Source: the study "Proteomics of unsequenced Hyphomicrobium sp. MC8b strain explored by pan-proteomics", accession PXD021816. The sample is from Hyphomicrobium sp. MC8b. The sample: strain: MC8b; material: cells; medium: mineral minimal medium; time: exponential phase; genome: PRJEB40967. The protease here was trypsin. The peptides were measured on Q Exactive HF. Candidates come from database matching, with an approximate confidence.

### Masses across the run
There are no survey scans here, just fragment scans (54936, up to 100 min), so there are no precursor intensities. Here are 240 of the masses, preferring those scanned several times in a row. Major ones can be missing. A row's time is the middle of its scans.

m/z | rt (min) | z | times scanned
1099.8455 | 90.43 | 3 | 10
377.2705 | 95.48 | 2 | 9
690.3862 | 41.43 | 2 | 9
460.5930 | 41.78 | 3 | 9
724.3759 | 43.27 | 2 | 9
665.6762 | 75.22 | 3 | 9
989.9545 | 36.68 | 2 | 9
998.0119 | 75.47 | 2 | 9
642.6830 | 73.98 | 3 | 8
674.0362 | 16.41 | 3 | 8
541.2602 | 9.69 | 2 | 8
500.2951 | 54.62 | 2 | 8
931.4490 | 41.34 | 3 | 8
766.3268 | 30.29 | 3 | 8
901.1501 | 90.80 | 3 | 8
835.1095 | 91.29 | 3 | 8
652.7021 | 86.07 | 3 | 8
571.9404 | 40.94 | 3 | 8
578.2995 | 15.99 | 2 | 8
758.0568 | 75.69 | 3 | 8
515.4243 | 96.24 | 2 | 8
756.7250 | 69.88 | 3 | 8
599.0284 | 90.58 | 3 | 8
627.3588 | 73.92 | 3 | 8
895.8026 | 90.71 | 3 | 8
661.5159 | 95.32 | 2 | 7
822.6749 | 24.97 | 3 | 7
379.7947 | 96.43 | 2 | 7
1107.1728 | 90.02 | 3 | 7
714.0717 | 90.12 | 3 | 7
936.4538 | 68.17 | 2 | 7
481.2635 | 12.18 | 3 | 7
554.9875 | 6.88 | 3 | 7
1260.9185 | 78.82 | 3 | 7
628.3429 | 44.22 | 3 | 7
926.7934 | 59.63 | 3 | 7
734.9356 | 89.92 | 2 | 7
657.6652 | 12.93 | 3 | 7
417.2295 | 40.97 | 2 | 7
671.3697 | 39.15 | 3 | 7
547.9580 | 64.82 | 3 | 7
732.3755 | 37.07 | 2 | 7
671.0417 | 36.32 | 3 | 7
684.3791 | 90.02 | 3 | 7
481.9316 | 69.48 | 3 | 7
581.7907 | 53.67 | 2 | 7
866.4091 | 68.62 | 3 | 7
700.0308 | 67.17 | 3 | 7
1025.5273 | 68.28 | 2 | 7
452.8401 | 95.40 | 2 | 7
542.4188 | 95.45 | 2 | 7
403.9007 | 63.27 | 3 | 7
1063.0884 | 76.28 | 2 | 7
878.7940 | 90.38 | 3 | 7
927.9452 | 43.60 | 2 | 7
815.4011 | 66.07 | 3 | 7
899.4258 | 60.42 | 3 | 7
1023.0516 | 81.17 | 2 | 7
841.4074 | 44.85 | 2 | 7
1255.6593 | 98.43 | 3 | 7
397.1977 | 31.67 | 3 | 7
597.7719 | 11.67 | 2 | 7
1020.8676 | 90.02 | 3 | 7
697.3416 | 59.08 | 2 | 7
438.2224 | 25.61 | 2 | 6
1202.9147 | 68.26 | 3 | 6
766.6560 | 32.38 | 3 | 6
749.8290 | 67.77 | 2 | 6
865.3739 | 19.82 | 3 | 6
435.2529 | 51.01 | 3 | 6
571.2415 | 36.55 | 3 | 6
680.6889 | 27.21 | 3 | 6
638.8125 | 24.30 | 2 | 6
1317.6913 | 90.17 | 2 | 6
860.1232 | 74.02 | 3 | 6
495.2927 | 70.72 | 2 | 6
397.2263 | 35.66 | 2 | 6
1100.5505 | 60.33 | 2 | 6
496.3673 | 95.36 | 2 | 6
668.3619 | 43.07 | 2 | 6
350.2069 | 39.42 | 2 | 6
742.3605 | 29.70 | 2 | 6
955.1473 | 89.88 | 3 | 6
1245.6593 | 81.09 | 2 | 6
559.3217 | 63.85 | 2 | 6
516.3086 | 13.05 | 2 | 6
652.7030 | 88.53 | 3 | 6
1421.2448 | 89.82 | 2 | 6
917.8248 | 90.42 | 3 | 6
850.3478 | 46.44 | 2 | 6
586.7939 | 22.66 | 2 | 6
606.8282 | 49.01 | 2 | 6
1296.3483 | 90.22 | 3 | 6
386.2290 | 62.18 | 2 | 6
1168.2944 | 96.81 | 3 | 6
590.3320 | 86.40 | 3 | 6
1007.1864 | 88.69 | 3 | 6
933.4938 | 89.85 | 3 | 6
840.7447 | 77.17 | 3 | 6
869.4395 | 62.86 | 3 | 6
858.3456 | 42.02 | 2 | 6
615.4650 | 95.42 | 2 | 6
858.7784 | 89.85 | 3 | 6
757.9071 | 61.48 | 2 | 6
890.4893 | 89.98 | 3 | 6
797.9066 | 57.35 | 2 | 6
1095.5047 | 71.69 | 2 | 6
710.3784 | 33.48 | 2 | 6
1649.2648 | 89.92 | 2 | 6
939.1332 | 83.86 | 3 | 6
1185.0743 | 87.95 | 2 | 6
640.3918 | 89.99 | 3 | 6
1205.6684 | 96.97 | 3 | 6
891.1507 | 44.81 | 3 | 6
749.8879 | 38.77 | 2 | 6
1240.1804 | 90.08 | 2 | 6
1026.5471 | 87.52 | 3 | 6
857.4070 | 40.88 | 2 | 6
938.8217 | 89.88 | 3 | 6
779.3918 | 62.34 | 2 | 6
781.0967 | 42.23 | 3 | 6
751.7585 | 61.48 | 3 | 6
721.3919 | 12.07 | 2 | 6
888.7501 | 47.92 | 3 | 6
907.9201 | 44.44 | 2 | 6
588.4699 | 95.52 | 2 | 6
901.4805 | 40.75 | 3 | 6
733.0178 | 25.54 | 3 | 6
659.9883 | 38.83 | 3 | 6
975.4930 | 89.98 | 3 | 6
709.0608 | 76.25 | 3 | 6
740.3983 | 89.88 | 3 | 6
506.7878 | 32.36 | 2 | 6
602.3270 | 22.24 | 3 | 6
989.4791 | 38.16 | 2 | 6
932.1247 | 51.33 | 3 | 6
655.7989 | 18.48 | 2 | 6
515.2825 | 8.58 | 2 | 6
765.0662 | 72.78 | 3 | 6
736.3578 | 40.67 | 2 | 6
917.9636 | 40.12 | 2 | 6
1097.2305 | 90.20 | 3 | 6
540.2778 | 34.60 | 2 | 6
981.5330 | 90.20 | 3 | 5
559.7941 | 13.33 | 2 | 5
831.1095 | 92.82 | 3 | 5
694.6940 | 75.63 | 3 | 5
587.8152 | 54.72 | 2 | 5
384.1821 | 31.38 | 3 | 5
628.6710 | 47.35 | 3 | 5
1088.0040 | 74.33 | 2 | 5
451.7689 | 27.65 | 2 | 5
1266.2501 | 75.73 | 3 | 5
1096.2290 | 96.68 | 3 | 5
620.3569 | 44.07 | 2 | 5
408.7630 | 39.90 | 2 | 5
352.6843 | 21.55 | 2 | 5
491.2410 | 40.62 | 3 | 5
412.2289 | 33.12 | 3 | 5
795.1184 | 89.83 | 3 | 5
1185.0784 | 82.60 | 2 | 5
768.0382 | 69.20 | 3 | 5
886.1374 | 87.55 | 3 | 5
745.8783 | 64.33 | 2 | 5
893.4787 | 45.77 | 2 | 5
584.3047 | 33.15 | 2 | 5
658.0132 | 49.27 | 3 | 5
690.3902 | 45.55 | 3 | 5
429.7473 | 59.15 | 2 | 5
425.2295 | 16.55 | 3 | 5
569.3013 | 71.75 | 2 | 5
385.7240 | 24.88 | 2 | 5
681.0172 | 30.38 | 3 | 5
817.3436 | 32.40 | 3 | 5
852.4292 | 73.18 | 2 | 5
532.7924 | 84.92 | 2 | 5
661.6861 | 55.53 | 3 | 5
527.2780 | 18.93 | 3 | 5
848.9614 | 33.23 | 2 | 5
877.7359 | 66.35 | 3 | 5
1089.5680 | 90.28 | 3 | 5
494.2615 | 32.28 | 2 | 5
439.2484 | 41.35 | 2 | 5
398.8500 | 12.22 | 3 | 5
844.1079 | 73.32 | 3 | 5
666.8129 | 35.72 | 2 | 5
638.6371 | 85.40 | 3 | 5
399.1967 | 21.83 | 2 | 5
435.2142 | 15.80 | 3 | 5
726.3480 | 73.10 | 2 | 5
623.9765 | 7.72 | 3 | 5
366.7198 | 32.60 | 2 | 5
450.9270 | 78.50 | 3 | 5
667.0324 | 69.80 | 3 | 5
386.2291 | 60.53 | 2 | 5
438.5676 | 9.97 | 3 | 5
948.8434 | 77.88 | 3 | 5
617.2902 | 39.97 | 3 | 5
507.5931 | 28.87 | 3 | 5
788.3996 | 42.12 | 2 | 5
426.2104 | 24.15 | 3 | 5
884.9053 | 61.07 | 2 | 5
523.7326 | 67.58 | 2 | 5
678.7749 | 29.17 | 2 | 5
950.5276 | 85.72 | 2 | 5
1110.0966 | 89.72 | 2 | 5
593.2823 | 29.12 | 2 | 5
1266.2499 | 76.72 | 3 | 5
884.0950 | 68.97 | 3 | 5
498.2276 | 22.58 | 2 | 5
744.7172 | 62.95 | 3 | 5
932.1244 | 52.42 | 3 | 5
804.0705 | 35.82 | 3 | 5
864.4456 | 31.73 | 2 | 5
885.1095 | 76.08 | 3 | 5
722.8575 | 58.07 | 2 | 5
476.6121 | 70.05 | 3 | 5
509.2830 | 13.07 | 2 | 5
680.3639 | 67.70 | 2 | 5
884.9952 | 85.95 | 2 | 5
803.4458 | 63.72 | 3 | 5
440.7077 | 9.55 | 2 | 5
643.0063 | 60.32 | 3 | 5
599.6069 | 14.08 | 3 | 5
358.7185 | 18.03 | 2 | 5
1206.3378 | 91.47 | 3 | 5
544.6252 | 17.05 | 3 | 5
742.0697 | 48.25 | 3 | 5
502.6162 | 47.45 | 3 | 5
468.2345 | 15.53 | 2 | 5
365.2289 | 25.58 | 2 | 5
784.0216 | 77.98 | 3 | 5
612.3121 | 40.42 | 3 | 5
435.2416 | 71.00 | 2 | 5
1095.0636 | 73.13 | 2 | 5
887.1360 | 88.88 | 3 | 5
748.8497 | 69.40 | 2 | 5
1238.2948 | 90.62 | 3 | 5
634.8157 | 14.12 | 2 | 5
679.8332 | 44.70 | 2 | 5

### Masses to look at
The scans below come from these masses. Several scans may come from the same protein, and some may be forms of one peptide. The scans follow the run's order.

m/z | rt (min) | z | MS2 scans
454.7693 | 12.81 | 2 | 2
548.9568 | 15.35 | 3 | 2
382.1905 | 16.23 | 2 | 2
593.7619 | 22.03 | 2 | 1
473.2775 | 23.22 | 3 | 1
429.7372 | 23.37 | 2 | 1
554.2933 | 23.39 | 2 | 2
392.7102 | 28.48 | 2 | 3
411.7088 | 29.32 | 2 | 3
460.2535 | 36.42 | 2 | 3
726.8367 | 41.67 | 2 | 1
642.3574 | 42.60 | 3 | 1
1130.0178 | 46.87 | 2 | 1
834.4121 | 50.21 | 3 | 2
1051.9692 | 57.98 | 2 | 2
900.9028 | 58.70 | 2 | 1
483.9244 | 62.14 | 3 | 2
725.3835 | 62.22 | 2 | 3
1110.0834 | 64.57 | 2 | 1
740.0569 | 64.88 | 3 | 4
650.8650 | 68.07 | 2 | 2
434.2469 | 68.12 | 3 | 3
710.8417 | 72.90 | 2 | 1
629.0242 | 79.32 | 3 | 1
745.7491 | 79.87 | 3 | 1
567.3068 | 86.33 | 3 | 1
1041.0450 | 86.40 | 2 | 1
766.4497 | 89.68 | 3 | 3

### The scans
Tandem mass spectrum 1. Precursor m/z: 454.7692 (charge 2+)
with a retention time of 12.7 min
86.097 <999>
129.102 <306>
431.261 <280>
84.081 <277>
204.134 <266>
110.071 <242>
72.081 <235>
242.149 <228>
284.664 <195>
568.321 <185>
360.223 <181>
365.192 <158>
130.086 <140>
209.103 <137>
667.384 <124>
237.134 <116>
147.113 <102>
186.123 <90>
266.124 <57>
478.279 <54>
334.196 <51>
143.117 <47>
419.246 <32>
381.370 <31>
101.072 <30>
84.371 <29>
Assignment: AGIVHAGVGK
Probability: 99%
Source protein: Large ribosomal subunit protein uL1 (rplA, A0A1I7ND19, Hyphomicrobium facile)
Fragment ions:
86.097	imm L/I
129.102	y1-H2O
431.261	y5
84.081	imm K-NH3
204.134	y2
110.071	imm H
72.081	imm V
242.149	b3
284.664	y6^2+
568.321	y6
360.223	y4
365.192	VHAG internal
130.086	y1-NH3
209.103	HA internal
667.384	y7
237.134	VH internal
147.113	y1
186.123	y2-H2O
266.124	HAG internal
478.279	b5
334.196	y7^2+
419.246	y9^2+
101.072	a2

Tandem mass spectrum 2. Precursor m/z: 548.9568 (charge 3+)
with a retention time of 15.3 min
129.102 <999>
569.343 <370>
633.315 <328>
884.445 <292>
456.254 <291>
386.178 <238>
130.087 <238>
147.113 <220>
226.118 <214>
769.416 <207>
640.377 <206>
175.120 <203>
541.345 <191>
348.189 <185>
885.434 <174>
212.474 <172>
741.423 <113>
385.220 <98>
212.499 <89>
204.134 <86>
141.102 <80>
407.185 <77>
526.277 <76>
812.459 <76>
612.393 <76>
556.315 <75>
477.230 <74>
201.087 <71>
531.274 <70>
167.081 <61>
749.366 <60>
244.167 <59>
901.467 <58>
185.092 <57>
Assignment: RVEALAEDKGVEGSGK
Probability: 99%
Source protein: Uncharacterized protein (SAMN04488557_2775, A0A1I7NQ95, Hyphomicrobium facile)
Fragment ions:
129.102	y1-H2O
569.343	b5
633.315	y7
884.445	b8
456.254	b4
130.087	y1-NH3
147.113	y1
769.416	b7
640.377	b6
541.345	a5
348.189	y4
741.423	a7
385.220	b3
204.134	y2
526.277	b10-H2O^2+
477.230	y5
201.087	EA internal

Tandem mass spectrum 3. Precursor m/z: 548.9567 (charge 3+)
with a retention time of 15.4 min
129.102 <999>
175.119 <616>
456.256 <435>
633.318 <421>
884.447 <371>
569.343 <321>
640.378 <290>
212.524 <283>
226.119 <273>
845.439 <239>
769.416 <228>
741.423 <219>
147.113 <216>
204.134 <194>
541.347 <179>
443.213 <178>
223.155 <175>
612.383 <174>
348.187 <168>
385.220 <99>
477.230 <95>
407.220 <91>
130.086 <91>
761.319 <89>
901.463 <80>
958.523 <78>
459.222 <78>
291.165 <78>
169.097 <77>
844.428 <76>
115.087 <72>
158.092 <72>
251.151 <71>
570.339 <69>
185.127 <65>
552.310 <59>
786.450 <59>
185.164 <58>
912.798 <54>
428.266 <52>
The same precursor as scan 2 and at about the same time. Shared peaks include that scan's b6, b7, b8, y1, y2, y4, y5 and y7.
Assignment: RVEALAEDKGVEGSGK
Probability: 99%
Source protein: Uncharacterized protein (SAMN04488557_2775, A0A1I7NQ95, Hyphomicrobium facile)
Fragment ions:
129.102	y1-H2O
456.256	b4
633.318	y7
884.447	b8
569.343	b5
640.378	b6
769.416	b7
741.423	a7
147.113	y1
204.134	y2
541.347	a5
612.383	a6
348.187	y4
385.220	b3
477.230	y5
130.086	y1-NH3
459.222	y5-H2O
291.165	y3
185.127	AL internal
552.310	b5-NH3

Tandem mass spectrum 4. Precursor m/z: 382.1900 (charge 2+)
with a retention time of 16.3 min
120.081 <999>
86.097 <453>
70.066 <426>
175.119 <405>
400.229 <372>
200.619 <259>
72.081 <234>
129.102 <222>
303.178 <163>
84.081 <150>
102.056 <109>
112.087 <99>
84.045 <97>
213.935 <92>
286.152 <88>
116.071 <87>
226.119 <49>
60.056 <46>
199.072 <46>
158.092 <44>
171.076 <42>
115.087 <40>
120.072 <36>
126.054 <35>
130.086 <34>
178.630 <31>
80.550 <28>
Assignment: no confident match

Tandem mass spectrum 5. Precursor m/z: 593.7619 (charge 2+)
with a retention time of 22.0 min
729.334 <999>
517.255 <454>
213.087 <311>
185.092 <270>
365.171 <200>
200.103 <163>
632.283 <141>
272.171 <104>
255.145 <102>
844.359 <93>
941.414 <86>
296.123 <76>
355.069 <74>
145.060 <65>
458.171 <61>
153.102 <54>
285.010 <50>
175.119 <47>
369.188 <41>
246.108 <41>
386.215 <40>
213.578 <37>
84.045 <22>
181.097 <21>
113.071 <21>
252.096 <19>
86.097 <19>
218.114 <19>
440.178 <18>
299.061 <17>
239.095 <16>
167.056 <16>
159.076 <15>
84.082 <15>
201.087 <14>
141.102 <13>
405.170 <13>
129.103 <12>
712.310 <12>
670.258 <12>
Assignment: SGTPDPDMNPR
Probability: 99%
Source protein: Probable transcriptional regulatory protein SAMN04488557_0852 (SAMN04488557_0852, A0A1I7MZI2, Hyphomicrobium facile)
Fragment ions:
729.334	y6
517.255	y4
213.087	PD internal
185.092	PD-CO internal
365.171	y6^2+
632.283	y5
272.171	y2
255.145	y2-NH3
844.359	y7
941.414	y8
145.060	b2
458.171	PDMN internal
175.119	y1
369.188	y3-NH3
246.108	b3
386.215	y3
218.114	a3
440.178	b5-H2O
159.076	GT internal
712.310	y6-NH3
670.258	b7

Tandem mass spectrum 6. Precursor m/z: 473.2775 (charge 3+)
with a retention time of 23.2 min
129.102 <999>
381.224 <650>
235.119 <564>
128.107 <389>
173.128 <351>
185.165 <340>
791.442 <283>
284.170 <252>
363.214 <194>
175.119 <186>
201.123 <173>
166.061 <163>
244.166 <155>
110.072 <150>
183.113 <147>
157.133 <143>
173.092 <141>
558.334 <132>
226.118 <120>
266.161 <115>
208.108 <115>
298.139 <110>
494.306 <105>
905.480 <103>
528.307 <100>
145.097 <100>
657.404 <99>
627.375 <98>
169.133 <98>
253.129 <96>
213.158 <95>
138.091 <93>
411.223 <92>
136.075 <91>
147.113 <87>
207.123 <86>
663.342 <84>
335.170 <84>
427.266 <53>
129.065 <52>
Assignment: VTAIKNPAELPHK
Probability: 99%
Source protein: Glyceraldehyde-3-phosphate dehydrogenase (SAMN04488557_0847, A0A1I7MZG2, Hyphomicrobium facile)
Fragment ions:
129.102	y1-H2O
381.224	y3
173.128	a2
791.442	y7
284.170	y2
363.214	y3-H2O
201.123	b2
244.166	a3
110.072	imm H
183.113	b2-H2O
266.161	y2-H2O
298.139	PAE internal
494.306	y4
905.480	y8
627.375	b6
411.223	PAEL internal
147.113	y1
427.266	AIKN internal

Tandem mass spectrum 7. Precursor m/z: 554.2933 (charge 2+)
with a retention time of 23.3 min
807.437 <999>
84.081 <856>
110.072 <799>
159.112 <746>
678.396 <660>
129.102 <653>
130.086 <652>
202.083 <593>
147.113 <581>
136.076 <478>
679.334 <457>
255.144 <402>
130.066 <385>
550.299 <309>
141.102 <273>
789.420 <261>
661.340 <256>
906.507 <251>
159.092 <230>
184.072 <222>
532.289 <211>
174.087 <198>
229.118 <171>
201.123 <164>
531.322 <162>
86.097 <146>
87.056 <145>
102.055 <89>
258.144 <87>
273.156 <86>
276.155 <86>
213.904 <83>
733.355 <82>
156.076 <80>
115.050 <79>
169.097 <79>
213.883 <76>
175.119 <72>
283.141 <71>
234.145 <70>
Assignment: GGSVEFRVEK
Probability: 99%
Source protein: Large ribosomal subunit protein uL1 (rplA, A0A1I7ND19, Hyphomicrobium facile)
Fragment ions:
807.437	y6
84.081	imm K-NH3
678.396	y5
129.102	y1-H2O
130.086	y1-NH3
202.083	b3
147.113	y1
789.420	y6-H2O
906.507	y7
184.072	b3-H2O
532.289	VEFR internal
174.087	a3
229.118	VE internal
201.123	VE-CO internal
531.322	y4
87.056	a2
102.055	imm E
258.144	y2-H2O
276.155	y2
733.355	b7
115.050	b2
283.141	b4-H2O

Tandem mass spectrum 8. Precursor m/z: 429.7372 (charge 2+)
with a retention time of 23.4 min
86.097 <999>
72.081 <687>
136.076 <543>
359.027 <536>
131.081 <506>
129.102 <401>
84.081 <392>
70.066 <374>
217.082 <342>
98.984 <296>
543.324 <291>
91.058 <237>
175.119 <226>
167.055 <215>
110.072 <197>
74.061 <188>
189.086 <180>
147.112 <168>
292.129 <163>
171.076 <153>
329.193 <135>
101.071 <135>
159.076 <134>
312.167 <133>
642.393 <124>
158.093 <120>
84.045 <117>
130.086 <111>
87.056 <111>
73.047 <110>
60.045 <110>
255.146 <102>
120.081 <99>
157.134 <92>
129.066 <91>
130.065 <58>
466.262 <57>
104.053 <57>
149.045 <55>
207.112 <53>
Assignment: SEVWPLK
Probability: 35%
Could also be: something unlisted - 65%
Fragment ions:
86.097	imm L/I
72.081	imm V
129.102	y1-H2O
84.081	imm K-NH3
70.066	imm P
217.082	b2
543.324	y4
189.086	a2
147.112	y1
642.393	y5
84.045	imm E-H2O
130.086	y1-NH3
60.045	a1

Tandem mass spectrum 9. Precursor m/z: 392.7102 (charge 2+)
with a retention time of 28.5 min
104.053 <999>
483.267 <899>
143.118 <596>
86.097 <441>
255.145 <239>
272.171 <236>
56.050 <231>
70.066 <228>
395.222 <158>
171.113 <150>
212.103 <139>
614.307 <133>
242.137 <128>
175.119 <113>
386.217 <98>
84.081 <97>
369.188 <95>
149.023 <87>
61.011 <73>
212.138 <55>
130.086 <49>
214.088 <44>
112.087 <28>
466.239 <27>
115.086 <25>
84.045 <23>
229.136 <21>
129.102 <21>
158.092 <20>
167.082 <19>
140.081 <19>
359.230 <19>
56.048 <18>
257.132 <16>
Assignment: GLMPNPR
Probability: 99%
Source protein: Large ribosomal subunit protein uL1 (rplA, A0A1I7ND19, Hyphomicrobium facile)
Fragment ions:
104.053	imm M
483.267	y4
143.118	a2
86.097	imm L/I
255.145	y2-NH3
272.171	y2
70.066	imm P
171.113	b2
212.103	PN internal
614.307	y5
242.137	y4^2+
175.119	y1
386.217	y3
369.188	y3-NH3
112.087	imm R-NH3
466.239	y4-NH3
158.092	y1-NH3

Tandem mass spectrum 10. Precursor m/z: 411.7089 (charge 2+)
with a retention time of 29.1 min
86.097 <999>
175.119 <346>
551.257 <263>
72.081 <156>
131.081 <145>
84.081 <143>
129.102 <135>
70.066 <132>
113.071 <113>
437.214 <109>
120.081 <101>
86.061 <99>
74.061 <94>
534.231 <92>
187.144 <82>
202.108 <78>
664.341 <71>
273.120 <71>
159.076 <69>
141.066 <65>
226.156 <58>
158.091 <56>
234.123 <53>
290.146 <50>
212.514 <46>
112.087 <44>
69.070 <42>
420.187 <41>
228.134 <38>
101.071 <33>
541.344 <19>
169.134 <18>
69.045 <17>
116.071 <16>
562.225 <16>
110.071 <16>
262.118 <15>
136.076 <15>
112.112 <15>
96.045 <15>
Assignment: GTINFDR
Probability: 99%
Source protein: Large ribosomal subunit protein uL1 (rplA, A0A1I7ND19, Hyphomicrobium facile)
Fragment ions:
86.097	imm L/I
175.119	y1
551.257	y4
131.081	a2
437.214	y3
120.081	imm F
74.061	imm T
534.231	y4-NH3
664.341	y5
273.120	y2-NH3
159.076	b2
141.066	b2-H2O
158.091	y1-NH3
234.123	NF-CO internal
290.146	y2
112.087	imm R-NH3
420.187	y3-NH3
228.134	IN internal
262.118	NF internal

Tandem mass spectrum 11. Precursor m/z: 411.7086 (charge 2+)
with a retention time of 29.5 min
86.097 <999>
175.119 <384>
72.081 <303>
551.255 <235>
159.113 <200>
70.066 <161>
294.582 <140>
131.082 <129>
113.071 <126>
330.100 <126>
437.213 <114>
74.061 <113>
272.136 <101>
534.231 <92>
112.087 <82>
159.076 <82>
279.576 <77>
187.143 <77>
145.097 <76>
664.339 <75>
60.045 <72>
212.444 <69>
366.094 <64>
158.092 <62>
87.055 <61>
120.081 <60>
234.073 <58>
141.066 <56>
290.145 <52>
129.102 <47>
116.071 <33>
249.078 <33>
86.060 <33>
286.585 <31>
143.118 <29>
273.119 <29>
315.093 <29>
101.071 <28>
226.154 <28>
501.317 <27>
Same precursor as scan 10 and at about the same time. The peaks in common include that scan's b2, y1, y2, y3, y4 and y5.
Assignment: GTINFDR
Probability: 98%
Source protein: Large ribosomal subunit protein uL1 (rplA, A0A1I7ND19, Hyphomicrobium facile)
Fragment ions:
86.097	imm L/I
175.119	y1
551.255	y4
131.082	a2
437.213	y3
74.061	imm T
272.136	y2-H2O
534.231	y4-NH3
112.087	imm R-NH3
159.076	b2
664.339	y5
158.092	y1-NH3
87.055	imm N
120.081	imm F
141.066	b2-H2O
290.145	y2
273.119	y2-NH3

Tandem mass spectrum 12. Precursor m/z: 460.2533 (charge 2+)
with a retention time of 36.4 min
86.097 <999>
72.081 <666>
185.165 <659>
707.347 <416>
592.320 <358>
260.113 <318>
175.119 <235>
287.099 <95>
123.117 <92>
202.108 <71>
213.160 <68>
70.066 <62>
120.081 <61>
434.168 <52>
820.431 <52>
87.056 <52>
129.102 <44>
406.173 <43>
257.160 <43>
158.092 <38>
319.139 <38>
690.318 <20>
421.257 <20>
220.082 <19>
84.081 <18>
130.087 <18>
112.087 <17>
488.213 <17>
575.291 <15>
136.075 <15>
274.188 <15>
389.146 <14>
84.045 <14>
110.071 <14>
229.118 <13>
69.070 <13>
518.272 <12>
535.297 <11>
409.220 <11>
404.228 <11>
Assignment: VIDGNFVR
Probability: 99%
Source protein: Glyceraldehyde-3-phosphate dehydrogenase (SAMN04488557_0847, A0A1I7MZG2, Hyphomicrobium facile)
Fragment ions:
86.097	imm L/I
72.081	imm V
185.165	a2
707.347	y6
592.320	y5
175.119	y1
287.099	DGN internal
213.160	b2
120.081	imm F
434.168	DGNF internal
820.431	y7
87.056	imm N
257.160	y2-NH3
158.092	y1-NH3
319.139	GNF internal
690.318	y6-NH3
421.257	y3
112.087	imm R-NH3
575.291	y5-NH3
274.188	y2
229.118	ID internal
518.272	y4-NH3
535.297	y4
404.228	y3-NH3

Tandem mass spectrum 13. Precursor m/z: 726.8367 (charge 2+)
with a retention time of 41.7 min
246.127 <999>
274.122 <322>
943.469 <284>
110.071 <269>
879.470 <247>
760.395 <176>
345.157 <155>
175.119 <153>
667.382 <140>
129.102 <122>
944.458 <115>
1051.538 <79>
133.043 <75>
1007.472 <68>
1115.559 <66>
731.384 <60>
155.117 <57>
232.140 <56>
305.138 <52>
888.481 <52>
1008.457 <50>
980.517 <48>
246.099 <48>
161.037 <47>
Assignment: C[Carbamidomethyl]IATPDM[Oxidation]M[Oxidation]GLVGR
Probability: 90%
Source protein: Large ribosomal subunit protein uL1 (rplA, A0A1I7ND19, Hyphomicrobium facile)
Fragment ions:
246.127	a2
274.122	b2
943.469	y9-CH4SO
345.157	b3
175.119	y1
133.043	a1
1007.472	y9
1115.559	y11-CH4SO
731.384	y7-CH4SO
232.140	y2

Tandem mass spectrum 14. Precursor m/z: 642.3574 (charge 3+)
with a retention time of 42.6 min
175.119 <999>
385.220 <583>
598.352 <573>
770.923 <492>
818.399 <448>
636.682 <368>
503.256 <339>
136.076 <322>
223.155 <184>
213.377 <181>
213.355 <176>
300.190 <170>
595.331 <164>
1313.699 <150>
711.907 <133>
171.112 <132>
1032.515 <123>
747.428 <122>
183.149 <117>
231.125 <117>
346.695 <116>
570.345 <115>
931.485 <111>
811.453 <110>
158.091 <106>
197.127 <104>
Assignment: RLDARPIATLSVEAQER
Probability: 99%
Source protein: RNA polymerase-binding transcription factor DksA (dksA, A0A1I7N342, Hyphomicrobium facile)
Fragment ions:
175.119	y1
385.220	b3
770.923	y14^2+
818.399	y7
636.682	p-NH3^3+
503.256	y4
300.190	LSV internal
595.331	b5-NH3
1313.699	y12
711.907	b13^2+
747.428	b14^2+
346.695	b6-NH3^2+
931.485	y8
811.453	b15^2+
158.091	y1-NH3

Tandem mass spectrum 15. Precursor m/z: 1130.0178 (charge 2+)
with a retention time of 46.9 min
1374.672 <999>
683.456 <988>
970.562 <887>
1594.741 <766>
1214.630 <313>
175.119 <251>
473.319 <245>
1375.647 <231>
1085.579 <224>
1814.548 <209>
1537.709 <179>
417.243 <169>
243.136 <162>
Assignment: IEDGSYGYC[Carbamidomethyl]EDTGEPIGLKR
Probability: 99%
Source protein: RNA polymerase-binding transcription factor DksA (dksA, A0A1I7N342, Hyphomicrobium facile)
Fragment ions:
1374.672	y12
683.456	y6
970.562	y9
1594.741	y14
1214.630	y11
175.119	y1
473.319	y4
1085.579	y10
1537.709	y13
243.136	b2

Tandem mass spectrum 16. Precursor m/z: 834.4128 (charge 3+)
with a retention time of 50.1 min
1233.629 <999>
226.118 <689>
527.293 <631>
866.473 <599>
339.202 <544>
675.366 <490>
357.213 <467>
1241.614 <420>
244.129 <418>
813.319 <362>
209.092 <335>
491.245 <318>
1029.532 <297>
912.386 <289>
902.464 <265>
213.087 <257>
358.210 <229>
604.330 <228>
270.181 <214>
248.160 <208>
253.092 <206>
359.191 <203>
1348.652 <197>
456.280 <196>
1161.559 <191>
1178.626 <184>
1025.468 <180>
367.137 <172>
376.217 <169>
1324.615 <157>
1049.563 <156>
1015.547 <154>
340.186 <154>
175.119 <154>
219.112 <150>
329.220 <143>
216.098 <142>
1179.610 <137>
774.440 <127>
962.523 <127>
Assignment: DKLVSMDLNHDP[Oxidation]ASSTVALDQTK
Probability: 98%
Source protein: Glyceraldehyde-3-phosphate dehydrogenase (SAMN04488557_0847, A0A1I7MZG2, Hyphomicrobium facile)
Fragment ions:
1233.629	y12
226.118	b2-H2O
339.202	b3-H2O
675.366	y6
357.213	b3
244.129	b2
491.245	y4
902.464	b8
358.210	y3-H2O
604.330	y5
248.160	y2
253.092	HD internal
359.191	y3-NH3
1348.652	y13
456.280	b4
367.137	NHD internal
376.217	y3
340.186	b3-NH3
329.220	a3
774.440	y7
962.523	y9

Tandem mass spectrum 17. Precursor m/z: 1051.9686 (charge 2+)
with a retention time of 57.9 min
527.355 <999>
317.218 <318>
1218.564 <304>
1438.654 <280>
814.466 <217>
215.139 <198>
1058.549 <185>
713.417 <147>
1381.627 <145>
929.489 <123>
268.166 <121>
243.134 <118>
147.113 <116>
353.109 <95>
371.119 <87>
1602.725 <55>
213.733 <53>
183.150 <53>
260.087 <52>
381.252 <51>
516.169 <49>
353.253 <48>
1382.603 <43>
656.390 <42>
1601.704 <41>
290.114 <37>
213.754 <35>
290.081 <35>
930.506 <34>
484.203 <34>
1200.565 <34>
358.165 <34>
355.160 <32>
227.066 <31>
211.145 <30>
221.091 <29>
Relative to scan 15, this peptide measures about 156.10 Da lighter. The peaks in common include scan 15's b2. Moved by the same mass: scan 15's y4 to 317.218 (y3 here), y6 to 527.355 (y5 here), y9 to 814.466 (y8 here), y10 to 929.489 (y9 here), y11 to 1058.549 (y10 here).
Assignment: IEDGSYGYC[Carbamidomethyl]EDTGEPIGLK
Probability: 99%
Source protein: RNA polymerase-binding transcription factor DksA (dksA, A0A1I7N342, Hyphomicrobium facile)
Fragment ions:
527.355	y5
317.218	y3
1218.564	y11
1438.654	y13
814.466	y8
215.139	a2
1058.549	y10
713.417	y7
1381.627	y12
929.489	y9
268.166	PIG internal
243.134	b2
147.113	y1
183.150	PI-CO internal
260.087	DGS internal
381.252	PIGL internal
656.390	y6
1601.704	y14
290.081	C[Carbamidomethyl]E internal
484.203	b5-H2O
1200.565	y11-H2O
358.165	b3
211.145	PI internal
221.091	YG internal

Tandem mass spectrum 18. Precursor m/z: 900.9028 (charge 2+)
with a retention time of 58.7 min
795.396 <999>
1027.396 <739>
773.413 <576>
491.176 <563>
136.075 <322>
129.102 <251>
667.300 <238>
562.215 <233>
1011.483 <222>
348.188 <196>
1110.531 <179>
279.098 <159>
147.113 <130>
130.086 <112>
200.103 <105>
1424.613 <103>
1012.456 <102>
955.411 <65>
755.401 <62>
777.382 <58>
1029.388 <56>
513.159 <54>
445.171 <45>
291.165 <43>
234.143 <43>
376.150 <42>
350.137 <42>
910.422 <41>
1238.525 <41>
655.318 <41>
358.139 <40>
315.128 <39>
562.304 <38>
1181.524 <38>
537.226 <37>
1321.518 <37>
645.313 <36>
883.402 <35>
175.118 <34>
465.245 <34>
Assignment: unassigned

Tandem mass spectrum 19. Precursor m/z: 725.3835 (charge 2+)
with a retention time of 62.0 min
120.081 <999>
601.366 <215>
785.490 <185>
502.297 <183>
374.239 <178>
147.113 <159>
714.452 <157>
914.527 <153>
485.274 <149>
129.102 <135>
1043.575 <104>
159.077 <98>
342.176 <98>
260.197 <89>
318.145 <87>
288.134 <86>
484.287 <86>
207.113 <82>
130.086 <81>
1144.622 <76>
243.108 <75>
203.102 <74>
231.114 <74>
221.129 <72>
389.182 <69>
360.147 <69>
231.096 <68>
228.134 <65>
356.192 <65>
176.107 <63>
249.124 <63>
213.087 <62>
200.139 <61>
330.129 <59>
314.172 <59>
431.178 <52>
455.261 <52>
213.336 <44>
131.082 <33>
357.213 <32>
Assignment: ASFTEEALVQNIK
Probability: 99%
Source protein: Large ribosomal subunit protein uL1 (rplA, A0A1I7ND19, Hyphomicrobium facile)
Fragment ions:
120.081	imm F
601.366	y5
785.490	y7
502.297	y4
374.239	y3
147.113	y1
714.452	y6
914.527	y8
485.274	y4-NH3
129.102	y1-H2O
1043.575	y9
159.077	b2
342.176	VQN internal
260.197	y2
288.134	b3-H2O
484.287	y4-H2O
130.086	y1-NH3
1144.622	y10
243.108	QN internal
203.102	TE-CO internal
231.114	FT-H2O internal
221.129	FT-CO internal
389.182	b4-H2O
231.096	TE internal
228.134	VQ internal
356.192	QNI internal
249.124	FT internal
213.087	TE-H2O internal
200.139	VQ-CO internal
330.129	EEA internal
314.172	EAL internal
431.178	TEEA internal
455.261	LVQN internal
131.082	a2
357.213	y3-NH3

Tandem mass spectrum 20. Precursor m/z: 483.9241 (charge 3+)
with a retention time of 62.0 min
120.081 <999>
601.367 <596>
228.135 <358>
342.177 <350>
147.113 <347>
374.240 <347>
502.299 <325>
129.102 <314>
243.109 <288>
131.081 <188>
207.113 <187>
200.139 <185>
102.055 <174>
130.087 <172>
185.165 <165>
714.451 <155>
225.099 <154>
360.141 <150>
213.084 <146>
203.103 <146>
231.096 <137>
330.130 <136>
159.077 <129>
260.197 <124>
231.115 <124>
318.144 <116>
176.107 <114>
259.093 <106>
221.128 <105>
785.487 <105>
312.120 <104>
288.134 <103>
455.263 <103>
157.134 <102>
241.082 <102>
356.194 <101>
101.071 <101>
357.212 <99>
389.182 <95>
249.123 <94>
The same neutral mass as scan 19, in a different charge state and at about the same time. The peaks in common include that scan's b2, y1, y2, y3, y4, y5, y6 and y7.
Assignment: ASFTEEALVQNIK
Probability: 99%
Source protein: Large ribosomal subunit protein uL1 (rplA, A0A1I7ND19, Hyphomicrobium facile)
Fragment ions:
120.081	imm F
601.367	y5
228.135	VQ internal
342.177	VQN internal
147.113	y1
374.240	y3
502.299	y4
129.102	y1-H2O
243.109	QN internal
131.081	a2
200.139	VQ-CO internal
102.055	imm E
130.087	y1-NH3
714.451	y6
360.141	TEE internal
203.103	TE-CO internal
231.096	TE internal
330.130	EEA internal
159.077	b2
260.197	y2
231.115	FT-H2O internal
259.093	EE internal
221.128	FT-CO internal
785.487	y7
312.120	EEA-H2O internal
288.134	b3-H2O
455.263	LVQN internal
241.082	EE-H2O internal
356.194	QNI internal
101.071	imm Q
357.212	y3-NH3
389.182	b4-H2O
249.123	FT internal

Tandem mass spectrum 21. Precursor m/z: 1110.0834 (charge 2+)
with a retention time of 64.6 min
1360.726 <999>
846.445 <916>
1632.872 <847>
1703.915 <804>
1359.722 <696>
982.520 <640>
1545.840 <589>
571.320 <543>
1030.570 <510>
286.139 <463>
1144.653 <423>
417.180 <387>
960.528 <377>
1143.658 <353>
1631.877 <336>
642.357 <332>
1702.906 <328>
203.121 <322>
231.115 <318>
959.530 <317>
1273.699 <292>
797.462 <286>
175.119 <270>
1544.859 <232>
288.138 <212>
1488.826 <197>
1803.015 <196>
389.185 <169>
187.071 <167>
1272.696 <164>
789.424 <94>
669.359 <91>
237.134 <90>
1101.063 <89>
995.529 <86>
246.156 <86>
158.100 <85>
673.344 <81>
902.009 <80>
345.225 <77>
Assignment: M[Oxidation]VGEVANQTAGLAVAFAPEVAR picked at isotope +2
Probability: 85%
Could also be: something unlisted - 15%
Fragment ions:
571.320	y5
1030.570	y10
1144.653	y11 iso1
960.528	y9 iso1
1143.658	y11
642.357	y6
959.530	y9
175.119	y1
789.424	y7
246.156	y2
345.225	y3

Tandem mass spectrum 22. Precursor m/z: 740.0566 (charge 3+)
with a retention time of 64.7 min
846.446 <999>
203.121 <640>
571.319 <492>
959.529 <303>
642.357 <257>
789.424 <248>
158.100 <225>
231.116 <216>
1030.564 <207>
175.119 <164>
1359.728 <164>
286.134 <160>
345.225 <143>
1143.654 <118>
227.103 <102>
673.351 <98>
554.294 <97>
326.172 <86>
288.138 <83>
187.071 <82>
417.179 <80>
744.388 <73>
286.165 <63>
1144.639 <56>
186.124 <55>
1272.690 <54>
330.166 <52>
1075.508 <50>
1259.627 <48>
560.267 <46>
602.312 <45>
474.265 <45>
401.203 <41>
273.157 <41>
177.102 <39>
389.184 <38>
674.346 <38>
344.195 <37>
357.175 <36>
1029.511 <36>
Assignment: M[Oxidation]VGEVANQTAGLAVAFAPEVAR picked at isotope +1
Probability: 85%
Could also be: something unlisted - 15%
Fragment ions:
571.319	y5
959.529	y9
642.357	y6
789.424	y7
1030.564	y10
175.119	y1
345.225	y3
1143.654	y11
554.294	y5-NH3
326.172	PEV internal
286.165	y5^2+
474.265	y4
357.175	GEVA internal

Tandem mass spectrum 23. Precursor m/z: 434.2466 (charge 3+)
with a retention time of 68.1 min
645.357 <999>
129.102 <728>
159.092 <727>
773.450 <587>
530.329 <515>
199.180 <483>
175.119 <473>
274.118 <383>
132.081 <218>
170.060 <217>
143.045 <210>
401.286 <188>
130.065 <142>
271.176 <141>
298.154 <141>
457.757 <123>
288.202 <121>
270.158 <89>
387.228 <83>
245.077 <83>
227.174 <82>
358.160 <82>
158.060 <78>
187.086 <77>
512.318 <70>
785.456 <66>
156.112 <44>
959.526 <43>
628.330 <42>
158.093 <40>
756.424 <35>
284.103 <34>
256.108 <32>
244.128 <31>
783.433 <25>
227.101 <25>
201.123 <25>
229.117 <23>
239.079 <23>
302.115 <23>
Assignment: LLDWKDEILR
Probability: 99%
Source protein: a variant or close relative of RNA polymerase-binding transcription factor DksA (dksA, A0A1I7N342, Hyphomicrobium facile)
Fragment ions:
645.357	y5
159.092	imm W
773.450	y6
530.329	y4
199.180	a2
175.119	y1
274.118	DW-CO internal
401.286	y3
271.176	y2-NH3
288.202	y2
387.228	y6^2+
245.077	DE internal
227.174	b2
358.160	DEI internal
512.318	y4-H2O
959.526	y7
628.330	y5-NH3
158.093	y1-NH3
756.424	y6-NH3
244.128	KD internal
201.123	LD-CO internal
229.117	LD internal
302.115	DW internal

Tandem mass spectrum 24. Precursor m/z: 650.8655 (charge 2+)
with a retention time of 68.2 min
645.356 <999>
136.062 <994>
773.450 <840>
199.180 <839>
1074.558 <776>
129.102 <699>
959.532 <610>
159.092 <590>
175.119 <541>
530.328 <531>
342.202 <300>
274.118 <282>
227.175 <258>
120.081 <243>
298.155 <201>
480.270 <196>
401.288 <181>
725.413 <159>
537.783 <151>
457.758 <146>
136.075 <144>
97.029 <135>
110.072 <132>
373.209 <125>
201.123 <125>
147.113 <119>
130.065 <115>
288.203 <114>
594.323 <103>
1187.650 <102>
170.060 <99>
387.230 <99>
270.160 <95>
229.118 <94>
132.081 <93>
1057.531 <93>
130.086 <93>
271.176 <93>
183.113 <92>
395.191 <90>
Same neutral mass as scan 23, in a different charge state and at about the same time. Recurring here: that scan's y1, y2, y3, y4, y5, y6, y6^2+ and y7.
Assignment: LLDWKDEILR
Probability: 99%
Source protein: a variant or close relative of RNA polymerase-binding transcription factor DksA (dksA, A0A1I7N342, Hyphomicrobium facile)
Fragment ions:
645.356	y5
773.450	y6
199.180	a2
1074.558	y8
959.532	y7
159.092	imm W
175.119	y1
530.328	y4
342.202	b3
227.175	b2
480.270	y7^2+
401.288	y3
537.783	y8^2+
201.123	LD-CO internal
288.203	y2
594.323	y9^2+
1187.650	y9
387.230	y6^2+
229.118	LD internal
1057.531	y8-NH3
271.176	y2-NH3

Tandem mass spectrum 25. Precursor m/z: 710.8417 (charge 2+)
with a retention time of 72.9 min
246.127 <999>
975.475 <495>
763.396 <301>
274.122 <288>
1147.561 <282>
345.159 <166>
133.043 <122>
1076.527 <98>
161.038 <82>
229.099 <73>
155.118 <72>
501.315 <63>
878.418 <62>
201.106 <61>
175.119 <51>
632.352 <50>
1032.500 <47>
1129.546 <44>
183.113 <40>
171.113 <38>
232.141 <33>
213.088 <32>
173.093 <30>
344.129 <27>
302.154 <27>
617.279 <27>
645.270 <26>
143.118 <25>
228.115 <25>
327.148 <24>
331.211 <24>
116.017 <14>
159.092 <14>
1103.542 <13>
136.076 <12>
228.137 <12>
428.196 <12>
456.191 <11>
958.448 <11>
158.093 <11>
Compared with scan 13, the neutral mass is about 31.99 Da lighter. Shared peaks include that scan's b2, b3, y1 and y2. Moved by the same mass: that scan's y9 to 975.475.
Assignment: C[Carbamidomethyl]IATPDMMGLVGR
Probability: 99%
Source protein: Large ribosomal subunit protein uL1 (rplA, A0A1I7ND19, Hyphomicrobium facile)
Fragment ions:
246.127	a2
975.475	y9
763.396	y7
274.122	b2
1147.561	y11
345.159	b3
133.043	a1
1076.527	y10
501.315	y5
878.418	y8
175.119	y1
632.352	y6
1129.546	y11-H2O
171.113	GL internal
232.141	y2
213.088	PD internal
173.093	AT internal
344.129	PDM internal
302.154	MGL internal
645.270	PDMMGL internal
143.118	GL-CO internal
327.148	b3-H2O
331.211	y3
428.196	b4-H2O
958.448	y9-NH3
158.093	y1-NH3

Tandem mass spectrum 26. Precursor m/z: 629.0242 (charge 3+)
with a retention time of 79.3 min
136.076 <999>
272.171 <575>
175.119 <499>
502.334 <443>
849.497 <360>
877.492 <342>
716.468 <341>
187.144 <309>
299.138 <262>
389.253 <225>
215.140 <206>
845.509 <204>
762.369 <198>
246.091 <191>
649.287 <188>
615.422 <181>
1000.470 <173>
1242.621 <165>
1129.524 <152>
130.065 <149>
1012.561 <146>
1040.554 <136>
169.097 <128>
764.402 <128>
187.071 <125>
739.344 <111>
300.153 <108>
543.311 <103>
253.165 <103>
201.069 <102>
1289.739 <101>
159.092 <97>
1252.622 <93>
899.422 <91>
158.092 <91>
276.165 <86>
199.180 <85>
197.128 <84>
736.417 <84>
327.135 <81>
Assignment: YYIRPALYETLLTIR
Probability: 99%
Source protein: Uncharacterized protein (SAMN04488557_2775, A0A1I7NQ95, Hyphomicrobium facile)
Fragment ions:
136.076	imm Y
175.119	y1
502.334	y4
849.497	a7
877.492	b7
716.468	y6
187.144	TL-CO internal
299.138	a2
389.253	y3
215.140	TL internal
845.509	y7
615.422	y5
1012.561	a8
1040.554	b8
169.097	PA internal
764.402	b6
1289.739	y11
1252.622	b10-H2O
158.092	y1-NH3
197.128	TL-H2O internal
736.417	a6
327.135	b2

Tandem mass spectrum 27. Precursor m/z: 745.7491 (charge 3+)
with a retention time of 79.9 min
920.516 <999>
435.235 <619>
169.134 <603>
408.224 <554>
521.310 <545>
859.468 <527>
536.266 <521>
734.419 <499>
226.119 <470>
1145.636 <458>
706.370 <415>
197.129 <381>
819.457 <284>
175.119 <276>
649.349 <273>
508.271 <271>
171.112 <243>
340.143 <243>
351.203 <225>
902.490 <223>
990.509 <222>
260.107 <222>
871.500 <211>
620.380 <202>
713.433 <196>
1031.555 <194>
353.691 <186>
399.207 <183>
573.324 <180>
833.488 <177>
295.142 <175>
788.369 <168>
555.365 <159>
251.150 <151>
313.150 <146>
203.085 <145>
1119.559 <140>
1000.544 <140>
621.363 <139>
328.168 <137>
Assignment: GIPVMAHIGLTPQSVNVLGGFK
Probability: 99%
Source protein: 3-methyl-2-oxobutanoate hydroxymethyltransferase (panB, A0A1I7NJC1, Hyphomicrobium facile)
Fragment ions:
920.516	y9
169.134	PV-CO internal
408.224	y4
521.310	y5
536.266	PVMAH internal
734.419	y7
226.119	PQ internal
1145.636	y11
706.370	b7
197.129	PV internal
819.457	b8
649.349	b13-H2O^2+
171.112	b2
340.143	MAH internal
351.203	y3
620.380	y6
1031.555	y10-NH3
353.691	b7^2+
399.207	PVMA internal
573.324	y11^2+
833.488	y8
295.142	PQS-H2O internal
251.150	HI internal
313.150	PQS internal
203.085	MA internal
328.168	PVM internal

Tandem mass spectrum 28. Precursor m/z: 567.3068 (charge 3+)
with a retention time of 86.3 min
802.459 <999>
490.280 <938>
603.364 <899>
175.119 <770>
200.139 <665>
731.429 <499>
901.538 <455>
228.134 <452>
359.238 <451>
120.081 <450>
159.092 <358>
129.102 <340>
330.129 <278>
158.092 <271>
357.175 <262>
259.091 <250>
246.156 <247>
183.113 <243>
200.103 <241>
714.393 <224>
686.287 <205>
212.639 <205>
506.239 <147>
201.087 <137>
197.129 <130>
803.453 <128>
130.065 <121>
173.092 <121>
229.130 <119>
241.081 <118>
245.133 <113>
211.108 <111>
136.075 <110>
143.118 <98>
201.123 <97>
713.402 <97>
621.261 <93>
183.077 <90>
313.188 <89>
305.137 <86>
Assignment: NLEAEEIVAQIMLAR
Probability: 99%
Source protein: Dual-specificity RNA methyltransferase RlmN (rlmN, N0BHP9, Hyphomicrobium denitrificans)
Fragment ions:
802.459	y7
490.280	y4
603.364	y5
175.119	y1
200.139	a2
731.429	y6
901.538	y8
228.134	b2
359.238	y3
330.129	EAE internal
158.092	y1-NH3
357.175	b3
259.091	EE internal
246.156	y2
200.103	AQ internal
714.393	y6-NH3
201.087	EA internal
173.092	EA-CO internal
229.130	y2-NH3
241.081	EE-H2O internal
245.133	IM internal
211.108	b2-NH3
183.077	EA-H2O internal
313.188	AQI internal

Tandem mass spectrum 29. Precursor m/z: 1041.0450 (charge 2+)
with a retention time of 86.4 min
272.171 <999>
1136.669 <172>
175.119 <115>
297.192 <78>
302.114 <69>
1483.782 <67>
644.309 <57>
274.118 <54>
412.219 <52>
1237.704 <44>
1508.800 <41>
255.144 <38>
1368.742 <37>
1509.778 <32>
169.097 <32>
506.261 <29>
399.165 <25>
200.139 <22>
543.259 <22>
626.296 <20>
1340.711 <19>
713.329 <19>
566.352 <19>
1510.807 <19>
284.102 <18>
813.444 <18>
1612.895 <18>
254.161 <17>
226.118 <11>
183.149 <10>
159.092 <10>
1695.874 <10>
Assignment: DWPAKDMVPLIELIADPR picked at isotope +2
Probability: 85%
Could also be: something unlisted - 15%
Fragment ions:
272.171	y2
1136.669	y10
175.119	y1
297.192	PAK internal
302.114	b2
274.118	a2
412.219	PAKD internal
1508.800	b13
255.144	y2-NH3
169.097	PA internal
399.165	b3
200.139	AK internal
543.259	PAKDM internal
713.329	b6
566.352	PLIEL internal
284.102	b2-H2O
813.444	y7
254.161	y2-H2O
159.092	imm W

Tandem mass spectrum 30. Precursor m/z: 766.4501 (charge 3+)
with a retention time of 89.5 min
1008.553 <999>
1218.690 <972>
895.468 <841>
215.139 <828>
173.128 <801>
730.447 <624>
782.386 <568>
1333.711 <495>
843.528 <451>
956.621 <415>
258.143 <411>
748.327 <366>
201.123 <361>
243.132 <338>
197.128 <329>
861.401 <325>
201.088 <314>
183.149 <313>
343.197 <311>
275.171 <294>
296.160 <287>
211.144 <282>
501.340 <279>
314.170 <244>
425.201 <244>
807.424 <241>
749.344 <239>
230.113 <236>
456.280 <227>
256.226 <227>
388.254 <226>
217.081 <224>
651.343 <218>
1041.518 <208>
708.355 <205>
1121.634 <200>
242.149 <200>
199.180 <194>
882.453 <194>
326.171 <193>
Assignment: EIAELSGLSLATGVILTQLLQK
Probability: 90%
Source protein: Uncharacterized protein (SAMN04488557_1104, A0A1I7N2E6, Hyphomicrobium facile)
Fragment ions:
215.139	a2
730.447	y6
843.528	y7
956.621	y8
258.143	y2-NH3
243.132	b2
343.197	LTQ internal
275.171	y2
296.160	b3-H2O
501.340	y4
314.170	b3
425.201	b4-H2O
230.113	ATG internal
456.280	ILTQ internal
388.254	y3
882.453	b9-H2O

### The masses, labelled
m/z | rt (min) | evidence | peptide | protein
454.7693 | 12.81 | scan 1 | AGIVHAGVGK | rplA
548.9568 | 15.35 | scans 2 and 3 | RVEALAEDKGVEGSGK | Uncharacterized protein (A0A1I7NQ95)
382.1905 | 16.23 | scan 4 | not assigned | -
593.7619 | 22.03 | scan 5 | SGTPDPDMNPR | Probable transcriptional regulatory protein SAMN04488557_0852 (A0A1I7MZI2)
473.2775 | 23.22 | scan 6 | VTAIKNPAELPHK | Glyceraldehyde-3-phosphate dehydrogenase (A0A1I7MZG2)
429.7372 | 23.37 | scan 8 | SEVWPLK (only a guess) | -
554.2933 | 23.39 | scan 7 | GGSVEFRVEK | rplA
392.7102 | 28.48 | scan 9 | GLMPNPR | rplA
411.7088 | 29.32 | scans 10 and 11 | GTINFDR | rplA
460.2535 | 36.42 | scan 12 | VIDGNFVR | Glyceraldehyde-3-phosphate dehydrogenase (A0A1I7MZG2)
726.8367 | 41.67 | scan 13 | C[Carbamidomethyl]IATPDM[Oxidation]M[Oxidation]GLVGR | rplA
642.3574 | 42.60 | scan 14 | RLDARPIATLSVEAQER | dksA
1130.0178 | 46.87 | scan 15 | IEDGSYGYC[Carbamidomethyl]EDTGEPIGLKR | dksA
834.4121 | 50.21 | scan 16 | DKLVSMDLNHDP[Oxidation]ASSTVALDQTK | Glyceraldehyde-3-phosphate dehydrogenase (A0A1I7MZG2)
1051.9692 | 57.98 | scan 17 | IEDGSYGYC[Carbamidomethyl]EDTGEPIGLK | dksA
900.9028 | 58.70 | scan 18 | not assigned | -
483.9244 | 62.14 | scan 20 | ASFTEEALVQNIK | rplA
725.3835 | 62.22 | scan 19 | ASFTEEALVQNIK | rplA
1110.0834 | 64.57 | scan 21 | M[Oxidation]VGEVANQTAGLAVAFAPEVAR picked at isotope +2 | -
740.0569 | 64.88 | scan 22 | M[Oxidation]VGEVANQTAGLAVAFAPEVAR picked at isotope +1 | -
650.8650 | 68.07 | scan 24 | LLDWKDEILR | a variant or close relative of dksA
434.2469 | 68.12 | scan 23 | LLDWKDEILR | a variant or close relative of dksA
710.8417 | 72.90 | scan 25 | C[Carbamidomethyl]IATPDMMGLVGR | rplA
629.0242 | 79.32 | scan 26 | YYIRPALYETLLTIR | Uncharacterized protein (A0A1I7NQ95)
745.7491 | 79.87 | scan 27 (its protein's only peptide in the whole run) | GIPVMAHIGLTPQSVNVLGGFK | panB (rests on one peptide)
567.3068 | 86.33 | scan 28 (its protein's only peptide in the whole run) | NLEAEEIVAQIMLAR | rlmN (rests on one peptide)
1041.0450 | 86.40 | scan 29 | DWPAKDMVPLIELIADPR picked at isotope +2 | -
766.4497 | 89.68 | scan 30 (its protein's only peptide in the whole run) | EIAELSGLSLATGVILTQLLQK | Uncharacterized protein (A0A1I7N2E6) (rests on one peptide)

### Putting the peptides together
- Scans 1, 7, 9, 10, 11, 13, 19, 20 and 25: 6 peptides of Large ribosomal subunit protein uL1 (rplA, A0A1I7ND19, Hyphomicrobium facile). These scans cover residues 121-140, 149-155 and 172-204 of its 249 residues.
- Scans 2, 3 and 26: 2 peptides of Uncharacterized protein (SAMN04488557_2775, A0A1I7NQ95, Hyphomicrobium facile). These scans cover residues 376-391 and 842-856 of its 1115 residues.
- Scans 6, 12 and 16: 3 peptides of Glyceraldehyde-3-phosphate dehydrogenase (SAMN04488557_0847, A0A1I7MZG2, Hyphomicrobium facile). These scans cover residues 76-88 and 280-310 of its 336 residues.
- Scans 14, 15, 17, 23 and 24: 4 peptides of RNA polymerase-binding transcription factor DksA (dksA, A0A1I7N342, Hyphomicrobium facile) or of its close relatives.